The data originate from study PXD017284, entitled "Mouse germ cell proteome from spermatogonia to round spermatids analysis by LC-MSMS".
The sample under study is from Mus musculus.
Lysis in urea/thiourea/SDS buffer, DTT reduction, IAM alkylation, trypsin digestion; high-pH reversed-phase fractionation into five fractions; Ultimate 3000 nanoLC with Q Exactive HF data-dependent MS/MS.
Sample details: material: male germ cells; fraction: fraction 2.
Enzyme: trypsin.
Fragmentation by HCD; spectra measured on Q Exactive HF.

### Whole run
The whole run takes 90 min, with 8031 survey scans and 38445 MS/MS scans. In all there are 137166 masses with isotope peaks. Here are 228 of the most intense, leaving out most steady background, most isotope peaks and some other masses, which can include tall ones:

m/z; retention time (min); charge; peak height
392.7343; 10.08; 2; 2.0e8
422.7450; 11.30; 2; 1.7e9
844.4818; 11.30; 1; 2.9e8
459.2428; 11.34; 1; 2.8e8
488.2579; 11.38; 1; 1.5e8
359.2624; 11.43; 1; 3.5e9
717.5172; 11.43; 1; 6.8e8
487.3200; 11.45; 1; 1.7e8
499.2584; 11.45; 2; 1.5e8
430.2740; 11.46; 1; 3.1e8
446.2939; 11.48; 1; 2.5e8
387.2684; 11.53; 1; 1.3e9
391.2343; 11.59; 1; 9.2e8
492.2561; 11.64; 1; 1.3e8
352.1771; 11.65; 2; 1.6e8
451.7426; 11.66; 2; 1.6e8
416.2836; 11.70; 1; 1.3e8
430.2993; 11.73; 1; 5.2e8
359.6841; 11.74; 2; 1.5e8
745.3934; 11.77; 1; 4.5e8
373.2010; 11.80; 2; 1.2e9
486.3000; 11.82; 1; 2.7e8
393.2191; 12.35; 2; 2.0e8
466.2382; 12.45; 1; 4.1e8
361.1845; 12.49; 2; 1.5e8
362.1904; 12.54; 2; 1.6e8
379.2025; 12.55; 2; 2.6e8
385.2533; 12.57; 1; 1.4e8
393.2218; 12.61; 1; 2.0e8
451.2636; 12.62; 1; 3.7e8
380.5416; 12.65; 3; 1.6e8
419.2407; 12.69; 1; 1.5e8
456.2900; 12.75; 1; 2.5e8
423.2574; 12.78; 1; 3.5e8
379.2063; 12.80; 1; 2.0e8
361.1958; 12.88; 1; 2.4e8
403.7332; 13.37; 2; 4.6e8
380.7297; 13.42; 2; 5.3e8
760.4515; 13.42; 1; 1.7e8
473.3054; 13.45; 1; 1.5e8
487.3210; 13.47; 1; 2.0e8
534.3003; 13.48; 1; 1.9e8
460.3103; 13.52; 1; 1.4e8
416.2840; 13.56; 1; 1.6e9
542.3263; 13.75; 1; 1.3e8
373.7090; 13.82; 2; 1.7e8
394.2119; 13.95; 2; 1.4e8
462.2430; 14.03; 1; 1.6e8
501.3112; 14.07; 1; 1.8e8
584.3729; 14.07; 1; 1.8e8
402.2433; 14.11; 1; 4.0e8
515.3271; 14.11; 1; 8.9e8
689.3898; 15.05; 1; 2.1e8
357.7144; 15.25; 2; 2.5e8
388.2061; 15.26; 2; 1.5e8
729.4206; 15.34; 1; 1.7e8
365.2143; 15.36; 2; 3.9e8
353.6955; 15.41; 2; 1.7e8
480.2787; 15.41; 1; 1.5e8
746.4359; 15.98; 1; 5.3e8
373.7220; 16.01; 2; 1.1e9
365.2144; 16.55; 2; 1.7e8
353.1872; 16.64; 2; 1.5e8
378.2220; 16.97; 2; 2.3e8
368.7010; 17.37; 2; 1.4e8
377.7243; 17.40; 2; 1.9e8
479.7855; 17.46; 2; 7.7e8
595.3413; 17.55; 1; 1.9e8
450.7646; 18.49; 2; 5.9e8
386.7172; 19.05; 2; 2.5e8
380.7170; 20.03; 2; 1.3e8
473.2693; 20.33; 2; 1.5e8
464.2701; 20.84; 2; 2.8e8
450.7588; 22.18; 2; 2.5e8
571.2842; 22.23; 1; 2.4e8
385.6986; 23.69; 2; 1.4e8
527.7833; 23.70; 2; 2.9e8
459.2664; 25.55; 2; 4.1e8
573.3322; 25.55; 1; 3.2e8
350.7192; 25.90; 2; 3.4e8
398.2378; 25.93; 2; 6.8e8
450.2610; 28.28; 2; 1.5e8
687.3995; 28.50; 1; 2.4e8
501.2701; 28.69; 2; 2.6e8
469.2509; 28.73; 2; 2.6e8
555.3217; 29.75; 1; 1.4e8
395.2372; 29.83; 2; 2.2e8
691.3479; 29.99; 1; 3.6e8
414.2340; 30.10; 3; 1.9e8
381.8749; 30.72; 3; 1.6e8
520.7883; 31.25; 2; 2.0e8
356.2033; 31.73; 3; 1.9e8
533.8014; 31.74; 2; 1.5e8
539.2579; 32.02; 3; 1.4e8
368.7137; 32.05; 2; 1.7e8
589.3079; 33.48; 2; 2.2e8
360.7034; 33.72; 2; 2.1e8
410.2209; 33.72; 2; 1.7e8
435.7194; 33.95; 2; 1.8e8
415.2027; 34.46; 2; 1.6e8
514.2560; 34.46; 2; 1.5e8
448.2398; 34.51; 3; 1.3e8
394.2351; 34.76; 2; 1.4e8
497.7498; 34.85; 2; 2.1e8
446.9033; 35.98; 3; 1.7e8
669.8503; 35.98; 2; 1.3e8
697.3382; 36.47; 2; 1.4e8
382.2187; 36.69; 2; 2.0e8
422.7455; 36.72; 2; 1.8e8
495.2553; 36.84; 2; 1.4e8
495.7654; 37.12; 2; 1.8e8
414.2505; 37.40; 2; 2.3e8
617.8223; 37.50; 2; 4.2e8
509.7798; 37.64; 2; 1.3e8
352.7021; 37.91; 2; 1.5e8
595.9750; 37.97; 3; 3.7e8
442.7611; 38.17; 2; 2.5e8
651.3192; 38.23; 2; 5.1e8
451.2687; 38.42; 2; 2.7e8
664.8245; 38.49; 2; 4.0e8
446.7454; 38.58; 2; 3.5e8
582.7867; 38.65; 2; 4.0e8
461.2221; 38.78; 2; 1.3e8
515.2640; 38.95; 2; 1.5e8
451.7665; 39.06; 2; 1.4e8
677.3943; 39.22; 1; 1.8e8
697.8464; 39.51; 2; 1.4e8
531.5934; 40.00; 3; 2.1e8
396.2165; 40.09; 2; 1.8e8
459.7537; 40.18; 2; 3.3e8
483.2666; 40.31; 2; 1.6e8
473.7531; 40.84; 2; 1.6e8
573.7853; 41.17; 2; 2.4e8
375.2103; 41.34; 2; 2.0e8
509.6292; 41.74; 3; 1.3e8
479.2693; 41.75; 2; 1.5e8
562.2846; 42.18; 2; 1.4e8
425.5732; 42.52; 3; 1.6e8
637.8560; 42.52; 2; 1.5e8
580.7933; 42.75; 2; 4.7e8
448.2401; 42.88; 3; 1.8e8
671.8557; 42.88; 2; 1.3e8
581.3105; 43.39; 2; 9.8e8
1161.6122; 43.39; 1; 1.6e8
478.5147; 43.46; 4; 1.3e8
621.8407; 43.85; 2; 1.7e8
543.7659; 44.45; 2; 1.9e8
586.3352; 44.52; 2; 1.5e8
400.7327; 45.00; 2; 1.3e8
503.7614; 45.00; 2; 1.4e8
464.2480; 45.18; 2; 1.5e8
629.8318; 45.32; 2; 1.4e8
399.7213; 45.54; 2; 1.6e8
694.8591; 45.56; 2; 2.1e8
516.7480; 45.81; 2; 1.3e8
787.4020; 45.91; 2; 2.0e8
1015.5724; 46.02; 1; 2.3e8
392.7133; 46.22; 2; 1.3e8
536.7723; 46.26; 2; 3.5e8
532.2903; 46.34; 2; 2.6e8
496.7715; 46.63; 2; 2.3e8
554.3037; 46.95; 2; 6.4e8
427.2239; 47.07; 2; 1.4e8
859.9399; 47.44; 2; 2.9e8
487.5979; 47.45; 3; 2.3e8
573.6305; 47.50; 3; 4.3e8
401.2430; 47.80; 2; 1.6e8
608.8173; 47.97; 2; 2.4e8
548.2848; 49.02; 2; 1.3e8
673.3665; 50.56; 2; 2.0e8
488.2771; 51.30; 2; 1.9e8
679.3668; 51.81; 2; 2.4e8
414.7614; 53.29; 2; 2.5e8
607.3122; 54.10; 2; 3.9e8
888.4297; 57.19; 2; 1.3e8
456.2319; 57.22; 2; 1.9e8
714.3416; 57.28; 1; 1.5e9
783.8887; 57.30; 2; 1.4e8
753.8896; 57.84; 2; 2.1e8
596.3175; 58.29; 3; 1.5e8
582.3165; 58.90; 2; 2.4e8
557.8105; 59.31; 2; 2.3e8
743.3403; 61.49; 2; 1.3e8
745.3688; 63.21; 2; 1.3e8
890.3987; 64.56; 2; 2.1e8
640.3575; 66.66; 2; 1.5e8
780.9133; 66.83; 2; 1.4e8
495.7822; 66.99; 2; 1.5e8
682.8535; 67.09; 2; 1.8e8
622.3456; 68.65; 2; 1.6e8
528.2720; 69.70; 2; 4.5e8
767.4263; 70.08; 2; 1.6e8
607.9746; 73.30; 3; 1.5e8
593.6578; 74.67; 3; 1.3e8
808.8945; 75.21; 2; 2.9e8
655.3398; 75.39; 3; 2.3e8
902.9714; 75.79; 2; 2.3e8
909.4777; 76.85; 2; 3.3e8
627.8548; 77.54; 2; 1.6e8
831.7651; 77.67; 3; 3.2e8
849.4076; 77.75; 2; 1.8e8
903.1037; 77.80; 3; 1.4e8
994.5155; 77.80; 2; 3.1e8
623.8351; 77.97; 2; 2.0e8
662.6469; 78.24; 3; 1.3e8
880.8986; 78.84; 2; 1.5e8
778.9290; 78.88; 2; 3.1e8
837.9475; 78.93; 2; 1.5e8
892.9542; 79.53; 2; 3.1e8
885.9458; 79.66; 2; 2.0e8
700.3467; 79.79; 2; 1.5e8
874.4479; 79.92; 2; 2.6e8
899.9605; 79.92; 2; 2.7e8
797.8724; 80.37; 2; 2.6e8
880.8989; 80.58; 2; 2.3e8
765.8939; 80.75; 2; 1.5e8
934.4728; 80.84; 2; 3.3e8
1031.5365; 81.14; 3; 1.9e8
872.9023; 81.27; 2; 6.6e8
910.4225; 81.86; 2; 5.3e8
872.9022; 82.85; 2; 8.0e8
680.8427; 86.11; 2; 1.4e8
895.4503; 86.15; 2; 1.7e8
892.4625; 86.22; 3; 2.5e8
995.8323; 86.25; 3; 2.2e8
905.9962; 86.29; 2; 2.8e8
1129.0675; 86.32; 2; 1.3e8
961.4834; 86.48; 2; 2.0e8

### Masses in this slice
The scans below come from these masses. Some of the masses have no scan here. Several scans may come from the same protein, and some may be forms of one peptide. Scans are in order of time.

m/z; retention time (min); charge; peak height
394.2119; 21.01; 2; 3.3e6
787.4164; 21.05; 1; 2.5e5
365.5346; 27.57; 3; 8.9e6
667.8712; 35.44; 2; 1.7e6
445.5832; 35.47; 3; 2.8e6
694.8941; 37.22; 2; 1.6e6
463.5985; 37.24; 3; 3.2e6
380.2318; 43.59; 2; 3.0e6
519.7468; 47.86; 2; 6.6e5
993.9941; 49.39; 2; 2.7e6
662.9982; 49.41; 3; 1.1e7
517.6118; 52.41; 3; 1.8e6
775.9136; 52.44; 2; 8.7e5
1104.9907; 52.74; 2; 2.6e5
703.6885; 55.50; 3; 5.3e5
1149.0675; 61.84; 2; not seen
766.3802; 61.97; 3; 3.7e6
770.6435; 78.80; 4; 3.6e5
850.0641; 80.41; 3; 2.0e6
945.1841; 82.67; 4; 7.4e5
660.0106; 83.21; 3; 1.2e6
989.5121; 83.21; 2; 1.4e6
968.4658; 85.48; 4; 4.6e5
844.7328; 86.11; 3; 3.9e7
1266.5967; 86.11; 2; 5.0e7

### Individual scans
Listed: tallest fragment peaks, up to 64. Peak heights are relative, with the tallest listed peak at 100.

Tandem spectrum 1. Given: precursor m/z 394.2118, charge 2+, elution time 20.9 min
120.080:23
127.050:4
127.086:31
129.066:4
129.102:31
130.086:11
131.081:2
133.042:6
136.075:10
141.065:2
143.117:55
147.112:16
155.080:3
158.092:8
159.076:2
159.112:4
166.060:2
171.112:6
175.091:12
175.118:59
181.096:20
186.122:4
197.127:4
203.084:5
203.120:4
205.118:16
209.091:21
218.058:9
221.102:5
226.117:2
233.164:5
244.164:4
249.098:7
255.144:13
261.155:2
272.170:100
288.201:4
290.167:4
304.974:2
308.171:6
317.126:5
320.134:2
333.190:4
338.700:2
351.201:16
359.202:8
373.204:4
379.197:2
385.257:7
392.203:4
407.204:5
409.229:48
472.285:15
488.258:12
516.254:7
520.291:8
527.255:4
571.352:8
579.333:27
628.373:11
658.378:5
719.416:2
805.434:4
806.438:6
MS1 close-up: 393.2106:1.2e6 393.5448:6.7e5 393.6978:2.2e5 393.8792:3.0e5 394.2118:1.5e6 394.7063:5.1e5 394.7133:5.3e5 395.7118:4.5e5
Suggested sequence: [Gln->pyro-Glu]-QPGIHPR
Probability: 99%
Also possible: n/a
Annotation: 127.086 (PG-CO internal), 143.117 (GI-CO internal), 155.080 (PG internal), 158.092 (y1-NH3), 171.112 (GI internal), 175.118 (y1), 181.096 (a2), 209.091 (b2), 255.144 (y2-NH3), 272.170 (y2), 290.167 (y5++), 308.171 (GIH internal), 338.700 (y6++), 351.201 (a4), 379.197 (b4), 392.203 (y3-NH3), 409.229 (y3), 488.258 (a5), 516.254 (b5), 579.333 (y5)

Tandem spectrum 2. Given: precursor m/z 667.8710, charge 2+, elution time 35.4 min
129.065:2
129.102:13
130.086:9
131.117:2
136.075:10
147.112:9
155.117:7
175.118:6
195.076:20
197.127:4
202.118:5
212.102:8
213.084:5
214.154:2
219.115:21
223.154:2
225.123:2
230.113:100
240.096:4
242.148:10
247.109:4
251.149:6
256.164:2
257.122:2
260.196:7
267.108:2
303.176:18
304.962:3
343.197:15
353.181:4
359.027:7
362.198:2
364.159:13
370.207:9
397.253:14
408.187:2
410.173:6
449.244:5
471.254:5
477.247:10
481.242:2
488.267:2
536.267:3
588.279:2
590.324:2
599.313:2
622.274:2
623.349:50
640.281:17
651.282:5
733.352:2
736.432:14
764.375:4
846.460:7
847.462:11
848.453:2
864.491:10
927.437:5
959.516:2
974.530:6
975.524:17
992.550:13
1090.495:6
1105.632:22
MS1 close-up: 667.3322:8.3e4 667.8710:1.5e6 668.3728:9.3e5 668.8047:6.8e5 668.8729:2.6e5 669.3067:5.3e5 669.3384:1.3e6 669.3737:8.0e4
Suggested sequence: TQIQQLPEHIK
Probability: 99%
Also possible: n/a
Annotation: 129.102 (y1-H2O), 130.086 (y1-NH3), 147.112 (y1), 202.118 (a2), 212.102 (b2-H2O), 213.084 (b2-NH3), 214.154 (QI-CO internal), 223.154 (HI-CO internal), 230.113 (b2), 242.148 (QI internal), 251.149 (HI internal), 257.122 (QQ internal), 260.196 (y2), 267.108 (EH internal), 303.176 (y5-H2O++), 343.197 (b3), 364.159 (PEH internal), 370.207 (QIQ internal), 397.253 (y3), 471.254 (b4), 477.247 (LPEH internal), 488.267 (y8-NH3++), 599.313 (b5), 623.349 (y5), 736.432 (y6), 847.462 (y7-NH3), 864.491 (y7), 974.530 (y8-H2O), 975.524 (y8-NH3), 992.550 (y8), 1105.632 (y9)

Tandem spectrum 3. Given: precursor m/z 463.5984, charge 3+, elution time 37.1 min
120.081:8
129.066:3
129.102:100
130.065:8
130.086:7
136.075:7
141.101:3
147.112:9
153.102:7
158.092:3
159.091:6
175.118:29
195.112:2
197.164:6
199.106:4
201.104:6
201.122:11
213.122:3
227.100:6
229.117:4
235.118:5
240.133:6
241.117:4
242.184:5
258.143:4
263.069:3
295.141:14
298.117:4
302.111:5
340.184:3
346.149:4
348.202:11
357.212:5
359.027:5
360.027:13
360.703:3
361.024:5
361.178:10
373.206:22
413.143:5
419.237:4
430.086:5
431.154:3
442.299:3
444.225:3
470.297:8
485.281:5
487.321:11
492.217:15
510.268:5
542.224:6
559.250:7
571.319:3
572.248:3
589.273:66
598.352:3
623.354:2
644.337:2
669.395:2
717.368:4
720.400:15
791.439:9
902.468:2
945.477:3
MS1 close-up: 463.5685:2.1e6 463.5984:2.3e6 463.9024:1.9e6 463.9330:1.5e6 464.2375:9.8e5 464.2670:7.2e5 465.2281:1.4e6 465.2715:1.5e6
Suggested sequence: KLDIQAPLHPEK
Probability: 99%
Also possible: n/a
Annotation: 129.102 (y1-H2O), 130.086 (y1-NH3), 147.112 (y1), 242.184 (b2), 258.143 (y2-H2O), 340.184 (b3-NH3), 357.212 (b3), 360.703 (y6++), 373.206 (y3), 442.299 (a4), 470.297 (b4), 510.268 (y4), 598.352 (b5), 623.354 (y5), 669.395 (b6), 720.400 (y6), 791.439 (y7), 902.468 (y8-NH3)
Likely also present: KEWDLKPMADR/3 at m/z 463.57, with 175.118 (y1), 444.225 (b3), 559.250 (b4), 589.273 (y5), 717.368 (y6), 945.477 (y8)

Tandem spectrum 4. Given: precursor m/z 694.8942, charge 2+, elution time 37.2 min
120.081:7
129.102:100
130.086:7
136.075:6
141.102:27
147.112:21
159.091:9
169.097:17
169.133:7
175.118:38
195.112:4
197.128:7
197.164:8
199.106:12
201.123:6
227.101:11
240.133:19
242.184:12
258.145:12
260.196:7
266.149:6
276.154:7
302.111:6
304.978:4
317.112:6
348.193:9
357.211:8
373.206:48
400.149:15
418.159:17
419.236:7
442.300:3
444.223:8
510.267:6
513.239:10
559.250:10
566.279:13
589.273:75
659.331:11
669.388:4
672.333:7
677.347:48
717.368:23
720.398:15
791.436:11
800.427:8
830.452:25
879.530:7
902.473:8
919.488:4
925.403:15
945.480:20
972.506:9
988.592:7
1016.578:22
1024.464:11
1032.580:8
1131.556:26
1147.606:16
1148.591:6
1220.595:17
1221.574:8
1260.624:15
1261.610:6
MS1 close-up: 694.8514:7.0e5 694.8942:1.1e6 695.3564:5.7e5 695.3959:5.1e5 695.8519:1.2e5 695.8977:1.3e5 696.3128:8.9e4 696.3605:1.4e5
Same neutral mass as scan 3, in a different charge state and at about the same time. The peaks in common include that scan's b2, b3, b6, y1, y3, y4, y6 and y7.
Suggested sequence: KLDIQAPLHPEK
Probability: 99%
Also possible: n/a
Annotation: 129.102 (y1-H2O), 130.086 (y1-NH3), 147.112 (y1), 242.184 (b2), 258.145 (y2-H2O), 276.154 (y2), 357.211 (b3), 373.206 (y3), 419.236 (APLH internal), 510.267 (y4), 669.388 (b6), 720.398 (y6), 791.436 (y7), 879.530 (b8), 902.473 (y8-NH3), 919.488 (y8), 988.592 (a9), 1016.578 (b9), 1032.580 (y9), 1147.606 (y10)
Likely also present: KEWDLKPMADR/2 at m/z 694.85, with 175.118 (y1), 444.223 (b3), 559.250 (b4), 589.273 (y5), 672.333 (b5), 717.368 (y6), 800.427 (b6), 830.452 (y7), 945.480 (y8), 1131.556 (y9)

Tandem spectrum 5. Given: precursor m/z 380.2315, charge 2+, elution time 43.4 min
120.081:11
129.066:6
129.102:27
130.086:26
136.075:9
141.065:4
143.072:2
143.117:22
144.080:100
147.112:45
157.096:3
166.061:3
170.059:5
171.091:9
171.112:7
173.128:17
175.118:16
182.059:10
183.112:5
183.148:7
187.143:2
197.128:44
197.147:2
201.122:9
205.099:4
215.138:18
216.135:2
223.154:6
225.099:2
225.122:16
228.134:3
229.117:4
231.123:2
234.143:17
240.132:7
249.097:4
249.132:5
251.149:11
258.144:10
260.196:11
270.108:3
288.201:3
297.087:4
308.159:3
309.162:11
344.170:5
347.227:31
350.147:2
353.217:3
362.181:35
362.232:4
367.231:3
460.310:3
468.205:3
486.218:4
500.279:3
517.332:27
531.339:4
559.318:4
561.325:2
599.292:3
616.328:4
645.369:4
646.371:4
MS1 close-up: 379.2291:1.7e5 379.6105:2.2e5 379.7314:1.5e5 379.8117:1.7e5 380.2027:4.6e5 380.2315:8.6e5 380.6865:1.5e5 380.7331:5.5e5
Suggested sequence: ELGISIK
Probability: 90%
Also possible: ELGISLK (prob. 5%)
These differ only by I and L, which have the same mass.
Annotation (first sequence): 129.102 (y1-H2O), 130.086 (y1-NH3), 147.112 (y1), 215.138 (a2), 225.122 (b2-H2O), 240.132 (GIS-H2O internal), 258.144 (GIS internal), 260.196 (y2), 347.227 (y3), 460.310 (y4), 517.332 (y5)

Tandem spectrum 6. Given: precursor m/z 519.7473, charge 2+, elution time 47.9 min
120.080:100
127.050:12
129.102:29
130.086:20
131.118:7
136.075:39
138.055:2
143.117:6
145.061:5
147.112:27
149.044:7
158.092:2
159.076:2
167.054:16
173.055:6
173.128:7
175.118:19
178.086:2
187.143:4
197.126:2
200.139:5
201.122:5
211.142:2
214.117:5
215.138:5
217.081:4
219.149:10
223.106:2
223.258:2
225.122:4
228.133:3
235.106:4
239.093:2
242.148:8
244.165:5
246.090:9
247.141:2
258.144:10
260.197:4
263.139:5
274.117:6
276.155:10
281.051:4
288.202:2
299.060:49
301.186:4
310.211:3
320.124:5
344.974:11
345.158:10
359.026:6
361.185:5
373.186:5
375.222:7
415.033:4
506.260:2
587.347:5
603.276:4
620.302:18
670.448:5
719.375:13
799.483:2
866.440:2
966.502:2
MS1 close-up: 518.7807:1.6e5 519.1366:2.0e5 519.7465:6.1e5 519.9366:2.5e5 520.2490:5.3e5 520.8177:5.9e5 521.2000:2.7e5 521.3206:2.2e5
Suggested sequence: GDFVNMVEK
Probability: 99%
Also possible: n/a
Annotation: 120.080 (imm(F)), 129.102 (y1-H2O), 130.086 (y1-NH3), 145.061 (a2), 147.112 (y1), 173.055 (b2), 258.144 (y2-H2O), 276.155 (y2), 320.124 (b3), 345.158 (VNM internal), 361.185 (FVN internal), 375.222 (y3), 506.260 (y4), 603.276 (y5-NH3), 620.302 (y5), 719.375 (y6), 866.440 (y7)

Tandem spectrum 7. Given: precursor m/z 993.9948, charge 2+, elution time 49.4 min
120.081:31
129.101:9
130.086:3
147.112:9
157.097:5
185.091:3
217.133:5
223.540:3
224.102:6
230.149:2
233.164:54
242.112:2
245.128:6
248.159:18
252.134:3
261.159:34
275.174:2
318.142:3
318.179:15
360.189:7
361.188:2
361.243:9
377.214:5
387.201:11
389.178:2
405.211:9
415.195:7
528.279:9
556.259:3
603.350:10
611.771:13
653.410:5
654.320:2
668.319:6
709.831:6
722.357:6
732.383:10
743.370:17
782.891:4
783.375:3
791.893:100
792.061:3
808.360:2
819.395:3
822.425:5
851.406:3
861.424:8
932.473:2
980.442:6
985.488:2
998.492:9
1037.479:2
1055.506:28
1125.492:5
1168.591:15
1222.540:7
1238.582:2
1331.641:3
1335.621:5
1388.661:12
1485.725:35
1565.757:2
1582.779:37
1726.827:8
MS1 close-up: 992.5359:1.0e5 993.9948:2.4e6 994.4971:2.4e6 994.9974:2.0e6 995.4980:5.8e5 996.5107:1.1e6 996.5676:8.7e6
Suggested sequence: FIGSPPGYIGHEEGGQLTK
Probability: 99%
Also possible: n/a
Annotation: 120.081 (imm(F)), 129.101 (y1-H2O), 130.086 (y1-NH3), 147.112 (y1), 157.097 (SP-CO internal), 185.091 (SP internal), 224.102 (GSP-H2O internal), 230.149 (y2-H2O), 233.164 (a2), 242.112 (GSP internal), 248.159 (y2), 252.134 (PPG internal), 261.159 (b2), 318.142 (PGY internal), 318.179 (b3), 361.243 (y3), 377.214 (a4), 387.201 (b4-H2O), 405.211 (b4), 415.195 (PPGY internal), 528.279 (PPGYI internal), 603.350 (y6), 732.383 (y7), 743.370 (y14++), 782.891 (y15-H2O++), 783.375 (y15-NH3++), 791.893 (y15++), 819.395 (b8), 861.424 (y8), 932.473 (b9), 985.488 (parent-NH3++), 998.492 (y9), 1055.506 (y10), 1168.591 (y11), 1331.641 (y12), 1388.661 (y13), 1485.725 (y14), 1565.757 (y15-NH3), 1582.779 (y15), 1726.827 (y17)

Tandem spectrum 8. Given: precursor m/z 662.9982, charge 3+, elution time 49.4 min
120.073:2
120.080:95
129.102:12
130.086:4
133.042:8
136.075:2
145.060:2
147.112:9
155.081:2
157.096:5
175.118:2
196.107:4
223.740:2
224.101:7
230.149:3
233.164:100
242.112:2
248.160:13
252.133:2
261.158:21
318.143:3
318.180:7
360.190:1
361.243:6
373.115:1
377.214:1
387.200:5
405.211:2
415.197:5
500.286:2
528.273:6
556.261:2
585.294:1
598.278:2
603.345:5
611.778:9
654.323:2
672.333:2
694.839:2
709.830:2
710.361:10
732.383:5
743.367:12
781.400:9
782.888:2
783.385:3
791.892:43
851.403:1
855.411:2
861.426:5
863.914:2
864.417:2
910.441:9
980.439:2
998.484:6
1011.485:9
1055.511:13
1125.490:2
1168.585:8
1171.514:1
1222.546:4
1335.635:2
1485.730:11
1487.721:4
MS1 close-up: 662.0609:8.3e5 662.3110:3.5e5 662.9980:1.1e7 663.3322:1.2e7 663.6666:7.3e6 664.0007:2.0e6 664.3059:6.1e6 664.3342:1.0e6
Same neutral mass as scan 7, in a different charge state and at about the same time. Shared peaks include that scan's y7, y8, y9, y10, y11, y14, y14++ and y15++.
Suggested sequence: FIGSPPGYIGHEEGGQLTK
Probability: 99%
Also possible: n/a
Annotation: 120.080 (imm(F)), 129.102 (y1-H2O), 130.086 (y1-NH3), 136.075 (imm(Y)), 145.060 (GS internal), 147.112 (y1), 155.081 (PG internal), 224.101 (GSP-H2O internal), 230.149 (y2-H2O), 233.164 (a2), 242.112 (GSP internal), 248.160 (y2), 252.133 (PPG internal), 261.158 (b2), 318.143 (PGY internal), 318.180 (b3), 361.243 (y3), 377.214 (a4), 387.200 (b4-H2O), 405.211 (b4), 415.197 (PPGY internal), 603.345 (y6), 694.839 (y13++), 732.383 (y7), 743.367 (y14++), 782.888 (y15-H2O++), 783.385 (y15-NH3++), 791.892 (y15++), 855.411 (y17-NH3++), 861.426 (y8), 863.914 (y17++), 864.417 (y17++ isotope), 998.484 (y9), 1055.511 (y10), 1168.585 (y11), 1485.730 (y14)

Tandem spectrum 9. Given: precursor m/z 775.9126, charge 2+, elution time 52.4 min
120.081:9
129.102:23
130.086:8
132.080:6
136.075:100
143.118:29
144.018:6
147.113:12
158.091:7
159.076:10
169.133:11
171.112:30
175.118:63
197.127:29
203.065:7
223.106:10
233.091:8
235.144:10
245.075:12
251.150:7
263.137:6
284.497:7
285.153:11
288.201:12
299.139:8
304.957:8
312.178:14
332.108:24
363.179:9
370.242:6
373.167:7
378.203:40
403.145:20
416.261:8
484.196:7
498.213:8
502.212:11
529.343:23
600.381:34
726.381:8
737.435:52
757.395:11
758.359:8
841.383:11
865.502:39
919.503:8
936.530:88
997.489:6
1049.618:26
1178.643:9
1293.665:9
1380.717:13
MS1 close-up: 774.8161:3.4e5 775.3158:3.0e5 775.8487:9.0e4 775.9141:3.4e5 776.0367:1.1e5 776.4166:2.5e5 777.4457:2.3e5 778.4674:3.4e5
Suggested sequence: VASDEIAQHALQLR
Probability: 99%
Also possible: n/a
Annotation: 143.118 (a2), 158.091 (y1-NH3), 159.076 (AS internal), 171.112 (b2), 175.118 (y1), 203.065 (SD internal), 245.075 (DE internal), 288.201 (y2), 332.108 (SDE internal), 373.167 (b4), 403.145 (ASDE internal), 416.261 (y3), 484.196 (b5-H2O), 502.212 (b5), 529.343 (y4), 600.381 (y5), 726.381 (y13++), 737.435 (y6), 865.502 (y7), 919.503 (y8-NH3), 936.530 (y8), 1049.618 (y9), 1380.717 (y12)

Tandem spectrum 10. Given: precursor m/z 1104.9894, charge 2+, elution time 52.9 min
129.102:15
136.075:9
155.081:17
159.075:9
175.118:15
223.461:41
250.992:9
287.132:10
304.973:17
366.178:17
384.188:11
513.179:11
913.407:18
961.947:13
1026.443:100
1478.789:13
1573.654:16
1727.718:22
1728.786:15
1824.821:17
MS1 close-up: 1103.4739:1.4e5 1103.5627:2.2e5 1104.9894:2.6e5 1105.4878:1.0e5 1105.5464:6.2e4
Suggested sequence: TGAGPPPGPTAYDPYGPYC[Carbamidomethyl]GGR picked at isotope +1
Probability: 90%
Also possible: n/a
Annotation: 136.075 (imm(Y)), 155.081 (GP internal), 159.075 (b2), 175.118 (y1), 287.132 (b4), 366.178 (b5-H2O), 384.188 (b5), 1026.443 (y9), 1573.654 (y14), 1727.718 (y16), 1824.821 (y17)

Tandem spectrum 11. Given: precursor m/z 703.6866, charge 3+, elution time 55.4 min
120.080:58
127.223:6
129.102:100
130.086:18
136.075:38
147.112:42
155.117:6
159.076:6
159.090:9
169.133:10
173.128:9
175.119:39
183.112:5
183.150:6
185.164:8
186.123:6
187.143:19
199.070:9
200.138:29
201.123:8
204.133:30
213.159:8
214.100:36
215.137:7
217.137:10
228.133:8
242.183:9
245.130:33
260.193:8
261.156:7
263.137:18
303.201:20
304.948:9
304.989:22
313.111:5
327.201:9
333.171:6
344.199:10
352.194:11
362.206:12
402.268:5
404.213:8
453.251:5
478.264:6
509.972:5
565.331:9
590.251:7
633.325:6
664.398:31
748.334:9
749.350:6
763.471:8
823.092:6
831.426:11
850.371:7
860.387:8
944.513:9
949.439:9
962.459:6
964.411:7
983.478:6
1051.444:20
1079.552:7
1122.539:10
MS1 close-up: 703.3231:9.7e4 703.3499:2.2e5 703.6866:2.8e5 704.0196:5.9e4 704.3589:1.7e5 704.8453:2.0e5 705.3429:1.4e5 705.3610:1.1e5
Suggested sequence: TIHTFQGSEEN[Deamidated]TVVYVVGK
Probability: 45%
Also possible: TIHTFQGSEENTVVYVVGK picked at isotope +1 (prob. 30%); TIHTFQ[Deamidated]GSEENTVVYVVGK (prob. 15%)
A deamidated peptide is hard to tell from a heavier isotope of the unmodified one.
Annotation (first sequence): 120.080 (imm(F)), 129.102 (y1-H2O), 130.086 (y1-NH3), 136.075 (imm(Y)), 147.112 (y1), 186.123 (y2-H2O), 187.143 (a2), 204.133 (y2), 215.137 (b2), 303.201 (y3), 352.194 (b3), 362.206 (VVY internal), 402.268 (y4), 565.331 (y5), 664.398 (y6), 763.471 (y7)

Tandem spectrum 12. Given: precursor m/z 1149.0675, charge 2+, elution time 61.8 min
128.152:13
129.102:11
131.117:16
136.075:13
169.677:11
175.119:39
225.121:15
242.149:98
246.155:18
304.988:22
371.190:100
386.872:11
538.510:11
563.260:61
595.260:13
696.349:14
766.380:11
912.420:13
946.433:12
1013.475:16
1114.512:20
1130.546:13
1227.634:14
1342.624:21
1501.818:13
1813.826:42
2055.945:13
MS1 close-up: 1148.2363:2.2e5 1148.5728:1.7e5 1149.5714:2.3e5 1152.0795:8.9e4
Suggested sequence: IQEITEQLDITTSEYEKEK
Probability: 90%
Also possible: n/a
Annotation: 129.102 (y1-H2O), 136.075 (imm(Y)), 225.121 (b2-NH3), 242.149 (b2), 371.190 (b3), 696.349 (y5), 912.420 (y7), 1013.475 (y8), 1114.512 (y9), 1342.624 (y11), 1813.826 (y15), 2055.945 (y17)

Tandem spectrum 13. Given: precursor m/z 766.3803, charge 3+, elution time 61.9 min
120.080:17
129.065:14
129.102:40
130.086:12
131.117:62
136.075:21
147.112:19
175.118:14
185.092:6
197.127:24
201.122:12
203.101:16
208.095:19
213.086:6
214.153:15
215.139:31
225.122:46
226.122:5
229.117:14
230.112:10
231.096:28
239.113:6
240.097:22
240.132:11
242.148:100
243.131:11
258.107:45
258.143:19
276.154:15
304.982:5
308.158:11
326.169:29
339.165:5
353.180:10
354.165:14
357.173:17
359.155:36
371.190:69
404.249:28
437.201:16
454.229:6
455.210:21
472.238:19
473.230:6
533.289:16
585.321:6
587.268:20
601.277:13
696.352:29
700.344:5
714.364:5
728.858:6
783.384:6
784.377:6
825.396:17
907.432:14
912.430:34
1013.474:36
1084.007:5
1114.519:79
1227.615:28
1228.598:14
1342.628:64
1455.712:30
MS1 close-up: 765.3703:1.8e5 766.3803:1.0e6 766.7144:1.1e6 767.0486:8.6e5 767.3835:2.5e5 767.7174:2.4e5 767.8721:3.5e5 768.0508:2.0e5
Same neutral mass as scan 12, at another charge and at about the same time. Shared peaks include scan 12's b2, b3, y5, y7, y8, y9 and y11.
Suggested sequence: IQEITEQLDITTSEYEKEK
Probability: 99%
Also possible: n/a
Annotation: 129.102 (y1-H2O), 130.086 (y1-NH3), 136.075 (imm(Y)), 147.112 (y1), 185.092 (TT-H2O internal), 197.127 (IT-H2O internal), 201.122 (LD-CO internal), 203.101 (TT internal), 213.086 (TE-H2O internal), 214.153 (a2), 215.139 (IT internal), 225.122 (b2-NH3), 229.117 (LD internal), 230.112 (QE-CO internal), 231.096 (TE internal), 240.097 (QE-H2O internal), 242.148 (b2), 243.131 (EI internal), 258.107 (QE internal), 258.143 (y2-H2O), 276.154 (y2), 353.180 (b3-H2O), 354.165 (b3-NH3), 357.173 (QLD internal), 359.155 (TEQ internal), 371.190 (b3), 404.249 (y3), 472.238 (QEIT internal), 533.289 (y4), 585.321 (b5), 696.352 (y5), 714.364 (b6), 783.384 (y13-H2O++), 825.396 (y6), 907.432 (y15++), 912.430 (y7), 1013.474 (y8), 1084.007 (y18-NH3++), 1114.519 (y9), 1342.628 (y11), 1455.712 (y12)

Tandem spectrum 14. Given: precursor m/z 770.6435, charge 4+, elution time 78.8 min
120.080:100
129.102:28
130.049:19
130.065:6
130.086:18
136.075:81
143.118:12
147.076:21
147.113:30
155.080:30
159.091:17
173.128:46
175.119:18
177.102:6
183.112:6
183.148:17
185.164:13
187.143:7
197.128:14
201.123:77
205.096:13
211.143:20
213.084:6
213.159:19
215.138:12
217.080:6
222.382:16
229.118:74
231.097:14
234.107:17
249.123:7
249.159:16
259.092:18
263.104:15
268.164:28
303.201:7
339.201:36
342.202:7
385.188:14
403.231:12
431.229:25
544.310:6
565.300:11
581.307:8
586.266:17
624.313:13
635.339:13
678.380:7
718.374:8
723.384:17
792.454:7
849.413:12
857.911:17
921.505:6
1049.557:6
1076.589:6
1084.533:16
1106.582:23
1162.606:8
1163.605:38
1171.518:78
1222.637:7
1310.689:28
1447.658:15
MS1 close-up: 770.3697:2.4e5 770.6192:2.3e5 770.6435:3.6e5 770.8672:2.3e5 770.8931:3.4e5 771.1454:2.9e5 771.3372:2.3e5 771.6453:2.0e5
Suggested sequence: SLPLQPGMVITVEPGIYIPEDDRDAPEK
Probability: 60%
Also possible: n/a
Annotation: 129.102 (y1-H2O), 130.086 (y1-NH3), 136.075 (imm(Y)), 147.113 (y1), 173.128 (a2), 183.112 (b2-H2O), 201.123 (b2), 268.164 (PGI internal), 339.201 (PLQ internal), 385.188 (PGMV internal), 431.229 (PGIY internal), 544.310 (PGIYI internal), 586.266 (y10++), 624.313 (PLQPGM internal), 849.413 (y15-NH3++), 857.911 (y15++), 1171.518 (y10), 1447.658 (y12)
Likely also present: VEFGGGAELLFDGVK/2 at m/z 769.39, with 229.118 (b2), 303.201 (y3), 565.300 (y5), 678.380 (y6), 1162.606 (y12)

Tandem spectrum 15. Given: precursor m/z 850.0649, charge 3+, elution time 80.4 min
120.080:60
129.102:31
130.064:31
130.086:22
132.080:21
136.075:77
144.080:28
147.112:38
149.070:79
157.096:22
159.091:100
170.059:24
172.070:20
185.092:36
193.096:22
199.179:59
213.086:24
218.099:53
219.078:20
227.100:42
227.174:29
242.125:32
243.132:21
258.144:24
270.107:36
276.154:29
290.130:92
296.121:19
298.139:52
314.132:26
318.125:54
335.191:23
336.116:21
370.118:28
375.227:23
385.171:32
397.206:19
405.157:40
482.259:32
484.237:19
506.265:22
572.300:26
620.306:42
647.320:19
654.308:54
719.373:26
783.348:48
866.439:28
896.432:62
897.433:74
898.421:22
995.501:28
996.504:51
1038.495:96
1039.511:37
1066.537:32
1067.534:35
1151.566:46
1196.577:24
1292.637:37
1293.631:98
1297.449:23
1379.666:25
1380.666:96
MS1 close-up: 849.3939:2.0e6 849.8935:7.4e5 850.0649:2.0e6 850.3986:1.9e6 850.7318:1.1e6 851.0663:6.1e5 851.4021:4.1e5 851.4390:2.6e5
Relative to scan 6, this peptide measures about 1509.69 Da heavier. Recurring here: that scan's y1, y2, y3, y4, y5, y6 and y7.
Suggested sequence: ILQSSSEVGYDAM[Oxidation]LGDFVNMVEK
Probability: 90%
Also possible: n/a
Annotation: 120.080 (imm(F)), 129.102 (y1-H2O), 130.086 (y1-NH3), 136.075 (imm(Y)), 147.112 (y1), 199.179 (a2), 227.174 (b2), 258.144 (y2-H2O), 276.154 (y2), 336.116 (GYD internal), 375.227 (y3), 506.265 (y4), 620.306 (y5), 719.373 (y6), 866.439 (y7), 1038.495 (y9), 1151.566 (y10)

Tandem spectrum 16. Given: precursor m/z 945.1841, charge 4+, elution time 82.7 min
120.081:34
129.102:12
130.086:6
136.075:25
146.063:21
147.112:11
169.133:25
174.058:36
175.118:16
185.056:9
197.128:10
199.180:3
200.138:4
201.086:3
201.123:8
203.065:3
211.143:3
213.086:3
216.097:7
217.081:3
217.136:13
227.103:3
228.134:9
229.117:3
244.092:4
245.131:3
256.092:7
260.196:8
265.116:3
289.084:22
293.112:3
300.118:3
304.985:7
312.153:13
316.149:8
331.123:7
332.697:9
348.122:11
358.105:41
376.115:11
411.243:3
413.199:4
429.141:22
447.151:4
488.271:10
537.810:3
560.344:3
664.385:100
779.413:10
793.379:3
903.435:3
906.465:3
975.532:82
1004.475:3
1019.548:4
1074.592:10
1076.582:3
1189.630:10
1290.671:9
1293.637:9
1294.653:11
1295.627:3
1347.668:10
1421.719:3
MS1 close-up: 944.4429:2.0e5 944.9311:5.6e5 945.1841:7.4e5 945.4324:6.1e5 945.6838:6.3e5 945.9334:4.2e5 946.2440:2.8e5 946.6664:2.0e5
Suggested sequence: no confident match

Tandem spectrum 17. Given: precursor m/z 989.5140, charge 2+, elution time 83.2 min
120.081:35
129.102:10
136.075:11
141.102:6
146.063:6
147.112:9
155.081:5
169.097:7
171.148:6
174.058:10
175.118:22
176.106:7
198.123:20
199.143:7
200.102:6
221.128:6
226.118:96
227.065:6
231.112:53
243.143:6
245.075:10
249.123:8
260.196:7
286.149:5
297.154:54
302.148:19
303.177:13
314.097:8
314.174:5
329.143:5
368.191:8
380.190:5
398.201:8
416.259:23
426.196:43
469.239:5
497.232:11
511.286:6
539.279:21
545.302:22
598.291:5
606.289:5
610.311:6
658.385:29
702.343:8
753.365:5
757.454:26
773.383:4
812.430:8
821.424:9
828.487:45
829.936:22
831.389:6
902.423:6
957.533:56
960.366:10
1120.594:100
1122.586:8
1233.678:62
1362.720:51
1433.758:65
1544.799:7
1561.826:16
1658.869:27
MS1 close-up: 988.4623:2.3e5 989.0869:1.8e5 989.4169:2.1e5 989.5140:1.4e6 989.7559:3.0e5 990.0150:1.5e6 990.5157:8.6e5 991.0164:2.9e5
Suggested sequence: FTAPQAELYEAVLEIQR
Probability: 99%
Also possible: n/a
Annotation: 120.081 (imm(F)), 136.075 (imm(Y)), 141.102 (AP-CO internal), 169.097 (AP internal), 175.118 (y1), 198.123 (PQ-CO internal), 200.102 (QA internal), 221.128 (a2), 226.118 (PQ internal), 231.112 (b2-H2O), 249.123 (b2), 286.149 (y2-NH3), 297.154 (APQ internal), 302.148 (b3-H2O), 303.177 (y2), 329.143 (QAE internal), 368.191 (APQA internal), 398.201 (TAPQ internal), 416.259 (y3), 426.196 (PQAE internal), 539.279 (PQAEL internal), 545.302 (y4), 598.291 (b6-H2O), 658.385 (y5), 702.343 (PQAELY internal), 757.454 (y6), 821.424 (y14-NH3++), 828.487 (y7), 829.936 (y14++), 957.533 (y8), 1120.594 (y9), 1233.678 (y10), 1362.720 (y11), 1544.799 (y13-NH3), 1561.826 (y13), 1658.869 (y14)

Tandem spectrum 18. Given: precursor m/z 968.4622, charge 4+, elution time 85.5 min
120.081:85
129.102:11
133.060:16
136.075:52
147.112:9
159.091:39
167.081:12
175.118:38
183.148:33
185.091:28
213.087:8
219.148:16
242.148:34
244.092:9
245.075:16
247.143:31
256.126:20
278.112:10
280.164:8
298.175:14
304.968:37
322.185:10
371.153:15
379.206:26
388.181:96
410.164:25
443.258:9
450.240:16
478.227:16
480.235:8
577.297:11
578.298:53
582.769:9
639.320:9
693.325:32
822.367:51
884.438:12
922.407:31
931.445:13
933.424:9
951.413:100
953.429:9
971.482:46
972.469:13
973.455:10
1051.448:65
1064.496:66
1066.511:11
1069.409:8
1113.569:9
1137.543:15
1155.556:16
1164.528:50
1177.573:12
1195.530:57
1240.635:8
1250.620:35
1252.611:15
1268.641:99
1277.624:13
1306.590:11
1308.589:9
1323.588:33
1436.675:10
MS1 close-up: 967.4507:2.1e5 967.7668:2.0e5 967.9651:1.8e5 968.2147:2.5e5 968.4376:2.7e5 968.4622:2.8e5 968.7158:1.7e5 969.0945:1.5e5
Suggested sequence: VFINIC[Carbamidomethyl]HSPSIPPPADVTEDELLQMLEEDQAGFR picked at isotope +3
Probability: 95%
Also possible: n/a
Annotation: 120.081 (imm(F)), 167.081 (SP-H2O internal), 175.118 (y1), 185.091 (SP internal), 219.148 (a2), 242.148 (LQ internal), 244.092 (DQ internal), 245.075 (ED internal), 247.143 (b2), 280.164 (PSI-H2O internal), 298.175 (PSI internal), 322.185 (y2), 379.206 (y3), 450.240 (y4), 478.227 (PPPAD internal), 577.297 (PPPADV internal), 578.298 (y5), 693.325 (y6), 822.367 (y7), 884.438 (b7), 951.413 (y8), 953.429 (y16-NH3++), 971.482 (b8), 1064.496 (y9), 1137.543 (b10-H2O), 1155.556 (b10), 1195.530 (y10), 1240.635 (a11), 1250.620 (b11-H2O), 1268.641 (b11), 1323.588 (y11), 1436.675 (y12)

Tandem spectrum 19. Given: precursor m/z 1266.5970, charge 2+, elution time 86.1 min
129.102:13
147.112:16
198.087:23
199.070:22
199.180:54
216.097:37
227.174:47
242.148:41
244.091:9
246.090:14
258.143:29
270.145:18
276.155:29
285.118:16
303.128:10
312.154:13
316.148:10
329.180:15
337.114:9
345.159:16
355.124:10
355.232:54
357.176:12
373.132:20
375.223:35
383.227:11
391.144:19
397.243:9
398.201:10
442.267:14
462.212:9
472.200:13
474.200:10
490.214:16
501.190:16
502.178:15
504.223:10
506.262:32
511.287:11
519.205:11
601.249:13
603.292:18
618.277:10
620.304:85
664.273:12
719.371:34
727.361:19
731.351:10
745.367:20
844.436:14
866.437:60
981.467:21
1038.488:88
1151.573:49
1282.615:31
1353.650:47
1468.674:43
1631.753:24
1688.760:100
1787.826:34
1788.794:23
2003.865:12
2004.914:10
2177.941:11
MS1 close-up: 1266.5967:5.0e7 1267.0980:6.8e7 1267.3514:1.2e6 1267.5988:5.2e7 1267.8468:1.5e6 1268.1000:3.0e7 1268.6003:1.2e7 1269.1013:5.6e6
Against scan 15, the neutral mass is about 15.99 Da lighter. Shared peaks include that scan's y2, y3, y4, y5, y6, y7, y9 and y10.
Suggested sequence: ILQSSSEVGYDAMLGDFVNMVEK
Probability: 99%
Also possible: n/a
Annotation: 129.102 (y1-H2O), 147.112 (y1), 198.087 (QS-H2O internal), 199.180 (a2), 216.097 (QS internal), 227.174 (b2), 242.148 (LQ internal), 246.090 (NM internal), 258.143 (y2-H2O), 276.155 (y2), 285.118 (QSS-H2O internal), 303.128 (QSS internal), 316.148 (SEV internal), 329.180 (LQS internal), 345.159 (VNM internal), 355.232 (b3), 375.223 (y3), 391.144 (SSSE internal), 442.267 (b4), 474.200 (NMVE internal), 506.262 (y4), 511.287 (b5-H2O), 620.304 (y5), 719.371 (y6), 727.361 (b7-H2O), 745.367 (b7), 844.436 (b8), 866.437 (y7), 981.467 (y8), 1038.488 (y9), 1151.573 (y10), 1282.615 (y11), 1353.650 (y12), 1468.674 (y13), 1688.760 (y15), 1787.826 (y16)

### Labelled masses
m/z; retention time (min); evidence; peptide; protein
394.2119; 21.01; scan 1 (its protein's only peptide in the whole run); [Gln->pyro-Glu]-QPGIHPR; Slbp (rests on one peptide)
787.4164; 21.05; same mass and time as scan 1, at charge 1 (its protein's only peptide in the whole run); [Gln->pyro-Glu]-QPGIHPR; Slbp (rests on one peptide)
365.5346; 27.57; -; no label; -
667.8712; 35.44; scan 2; TQIQQLPEHIK; Mrps10
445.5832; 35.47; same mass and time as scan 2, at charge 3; TQIQQLPEHIK; Mrps10
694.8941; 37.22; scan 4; KLDIQAPLHPEK; Clpb
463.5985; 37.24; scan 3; KLDIQAPLHPEK; Clpb
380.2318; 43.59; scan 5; ELGISIK; Mrps10 (or a close relative)
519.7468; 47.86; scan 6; GDFVNMVEK; Hspd1
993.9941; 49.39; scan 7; FIGSPPGYIGHEEGGQLTK; Clpb
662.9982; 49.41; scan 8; FIGSPPGYIGHEEGGQLTK; Clpb
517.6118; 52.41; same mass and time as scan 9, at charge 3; VASDEIAQHALQLR; Clpb
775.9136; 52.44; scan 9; VASDEIAQHALQLR; Clpb
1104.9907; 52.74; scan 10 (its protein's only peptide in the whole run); TGAGPPPGPTAYDPYGPYC[Carbamidomethyl]GGR picked at isotope +1; Prr12 (rests on one peptide)
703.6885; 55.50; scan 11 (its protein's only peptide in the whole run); TIHTFQGSEEN[Deamidated]TVVYVVGK (uncertain); Helb (rests on one peptide)
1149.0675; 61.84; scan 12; IQEITEQLDITTSEYEKEK; Hspd1
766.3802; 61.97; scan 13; IQEITEQLDITTSEYEKEK; Hspd1
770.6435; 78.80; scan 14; SLPLQPGMVITVEPGIYIPEDDRDAPEK (uncertain); Xpnpep3, if the peptide is right
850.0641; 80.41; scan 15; ILQSSSEVGYDAM[Oxidation]LGDFVNMVEK; Hspd1
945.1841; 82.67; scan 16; no label; -
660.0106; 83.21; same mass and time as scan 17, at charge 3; FTAPQAELYEAVLEIQR; Xpnpep3
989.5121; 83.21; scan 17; FTAPQAELYEAVLEIQR; Xpnpep3
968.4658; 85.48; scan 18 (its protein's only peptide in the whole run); VFINIC[Carbamidomethyl]HSPSIPPPADVTEDELLQMLEEDQAGFR picked at isotope +3; Pih1d1 (rests on one peptide)
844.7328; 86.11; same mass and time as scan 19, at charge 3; ILQSSSEVGYDAMLGDFVNMVEK; Hspd1
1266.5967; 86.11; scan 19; ILQSSSEVGYDAMLGDFVNMVEK; Hspd1

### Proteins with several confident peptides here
- Scans 2 and 5: 2 peptides of Small ribosomal subunit protein uS10m (Mrps10, Q80ZK0). These scans cover residues 60-66 and 134-144 of its 160 residues. 1 of the peptides could also come from a close relative.
- Scans 3, 4, 7, 8 and 9: 3 peptides of Mitochondrial disaggregase (Clpb, Q60649). These scans cover residues 393-411, 467-480 and 661-672 of its 677 residues.
- Scans 6, 12, 13, 15 and 19: 3 peptides of 60 kDa heat shock protein, mitochondrial (Hspd1, P63038). These scans cover residues 371-389 and 494-516 of its 573 residues.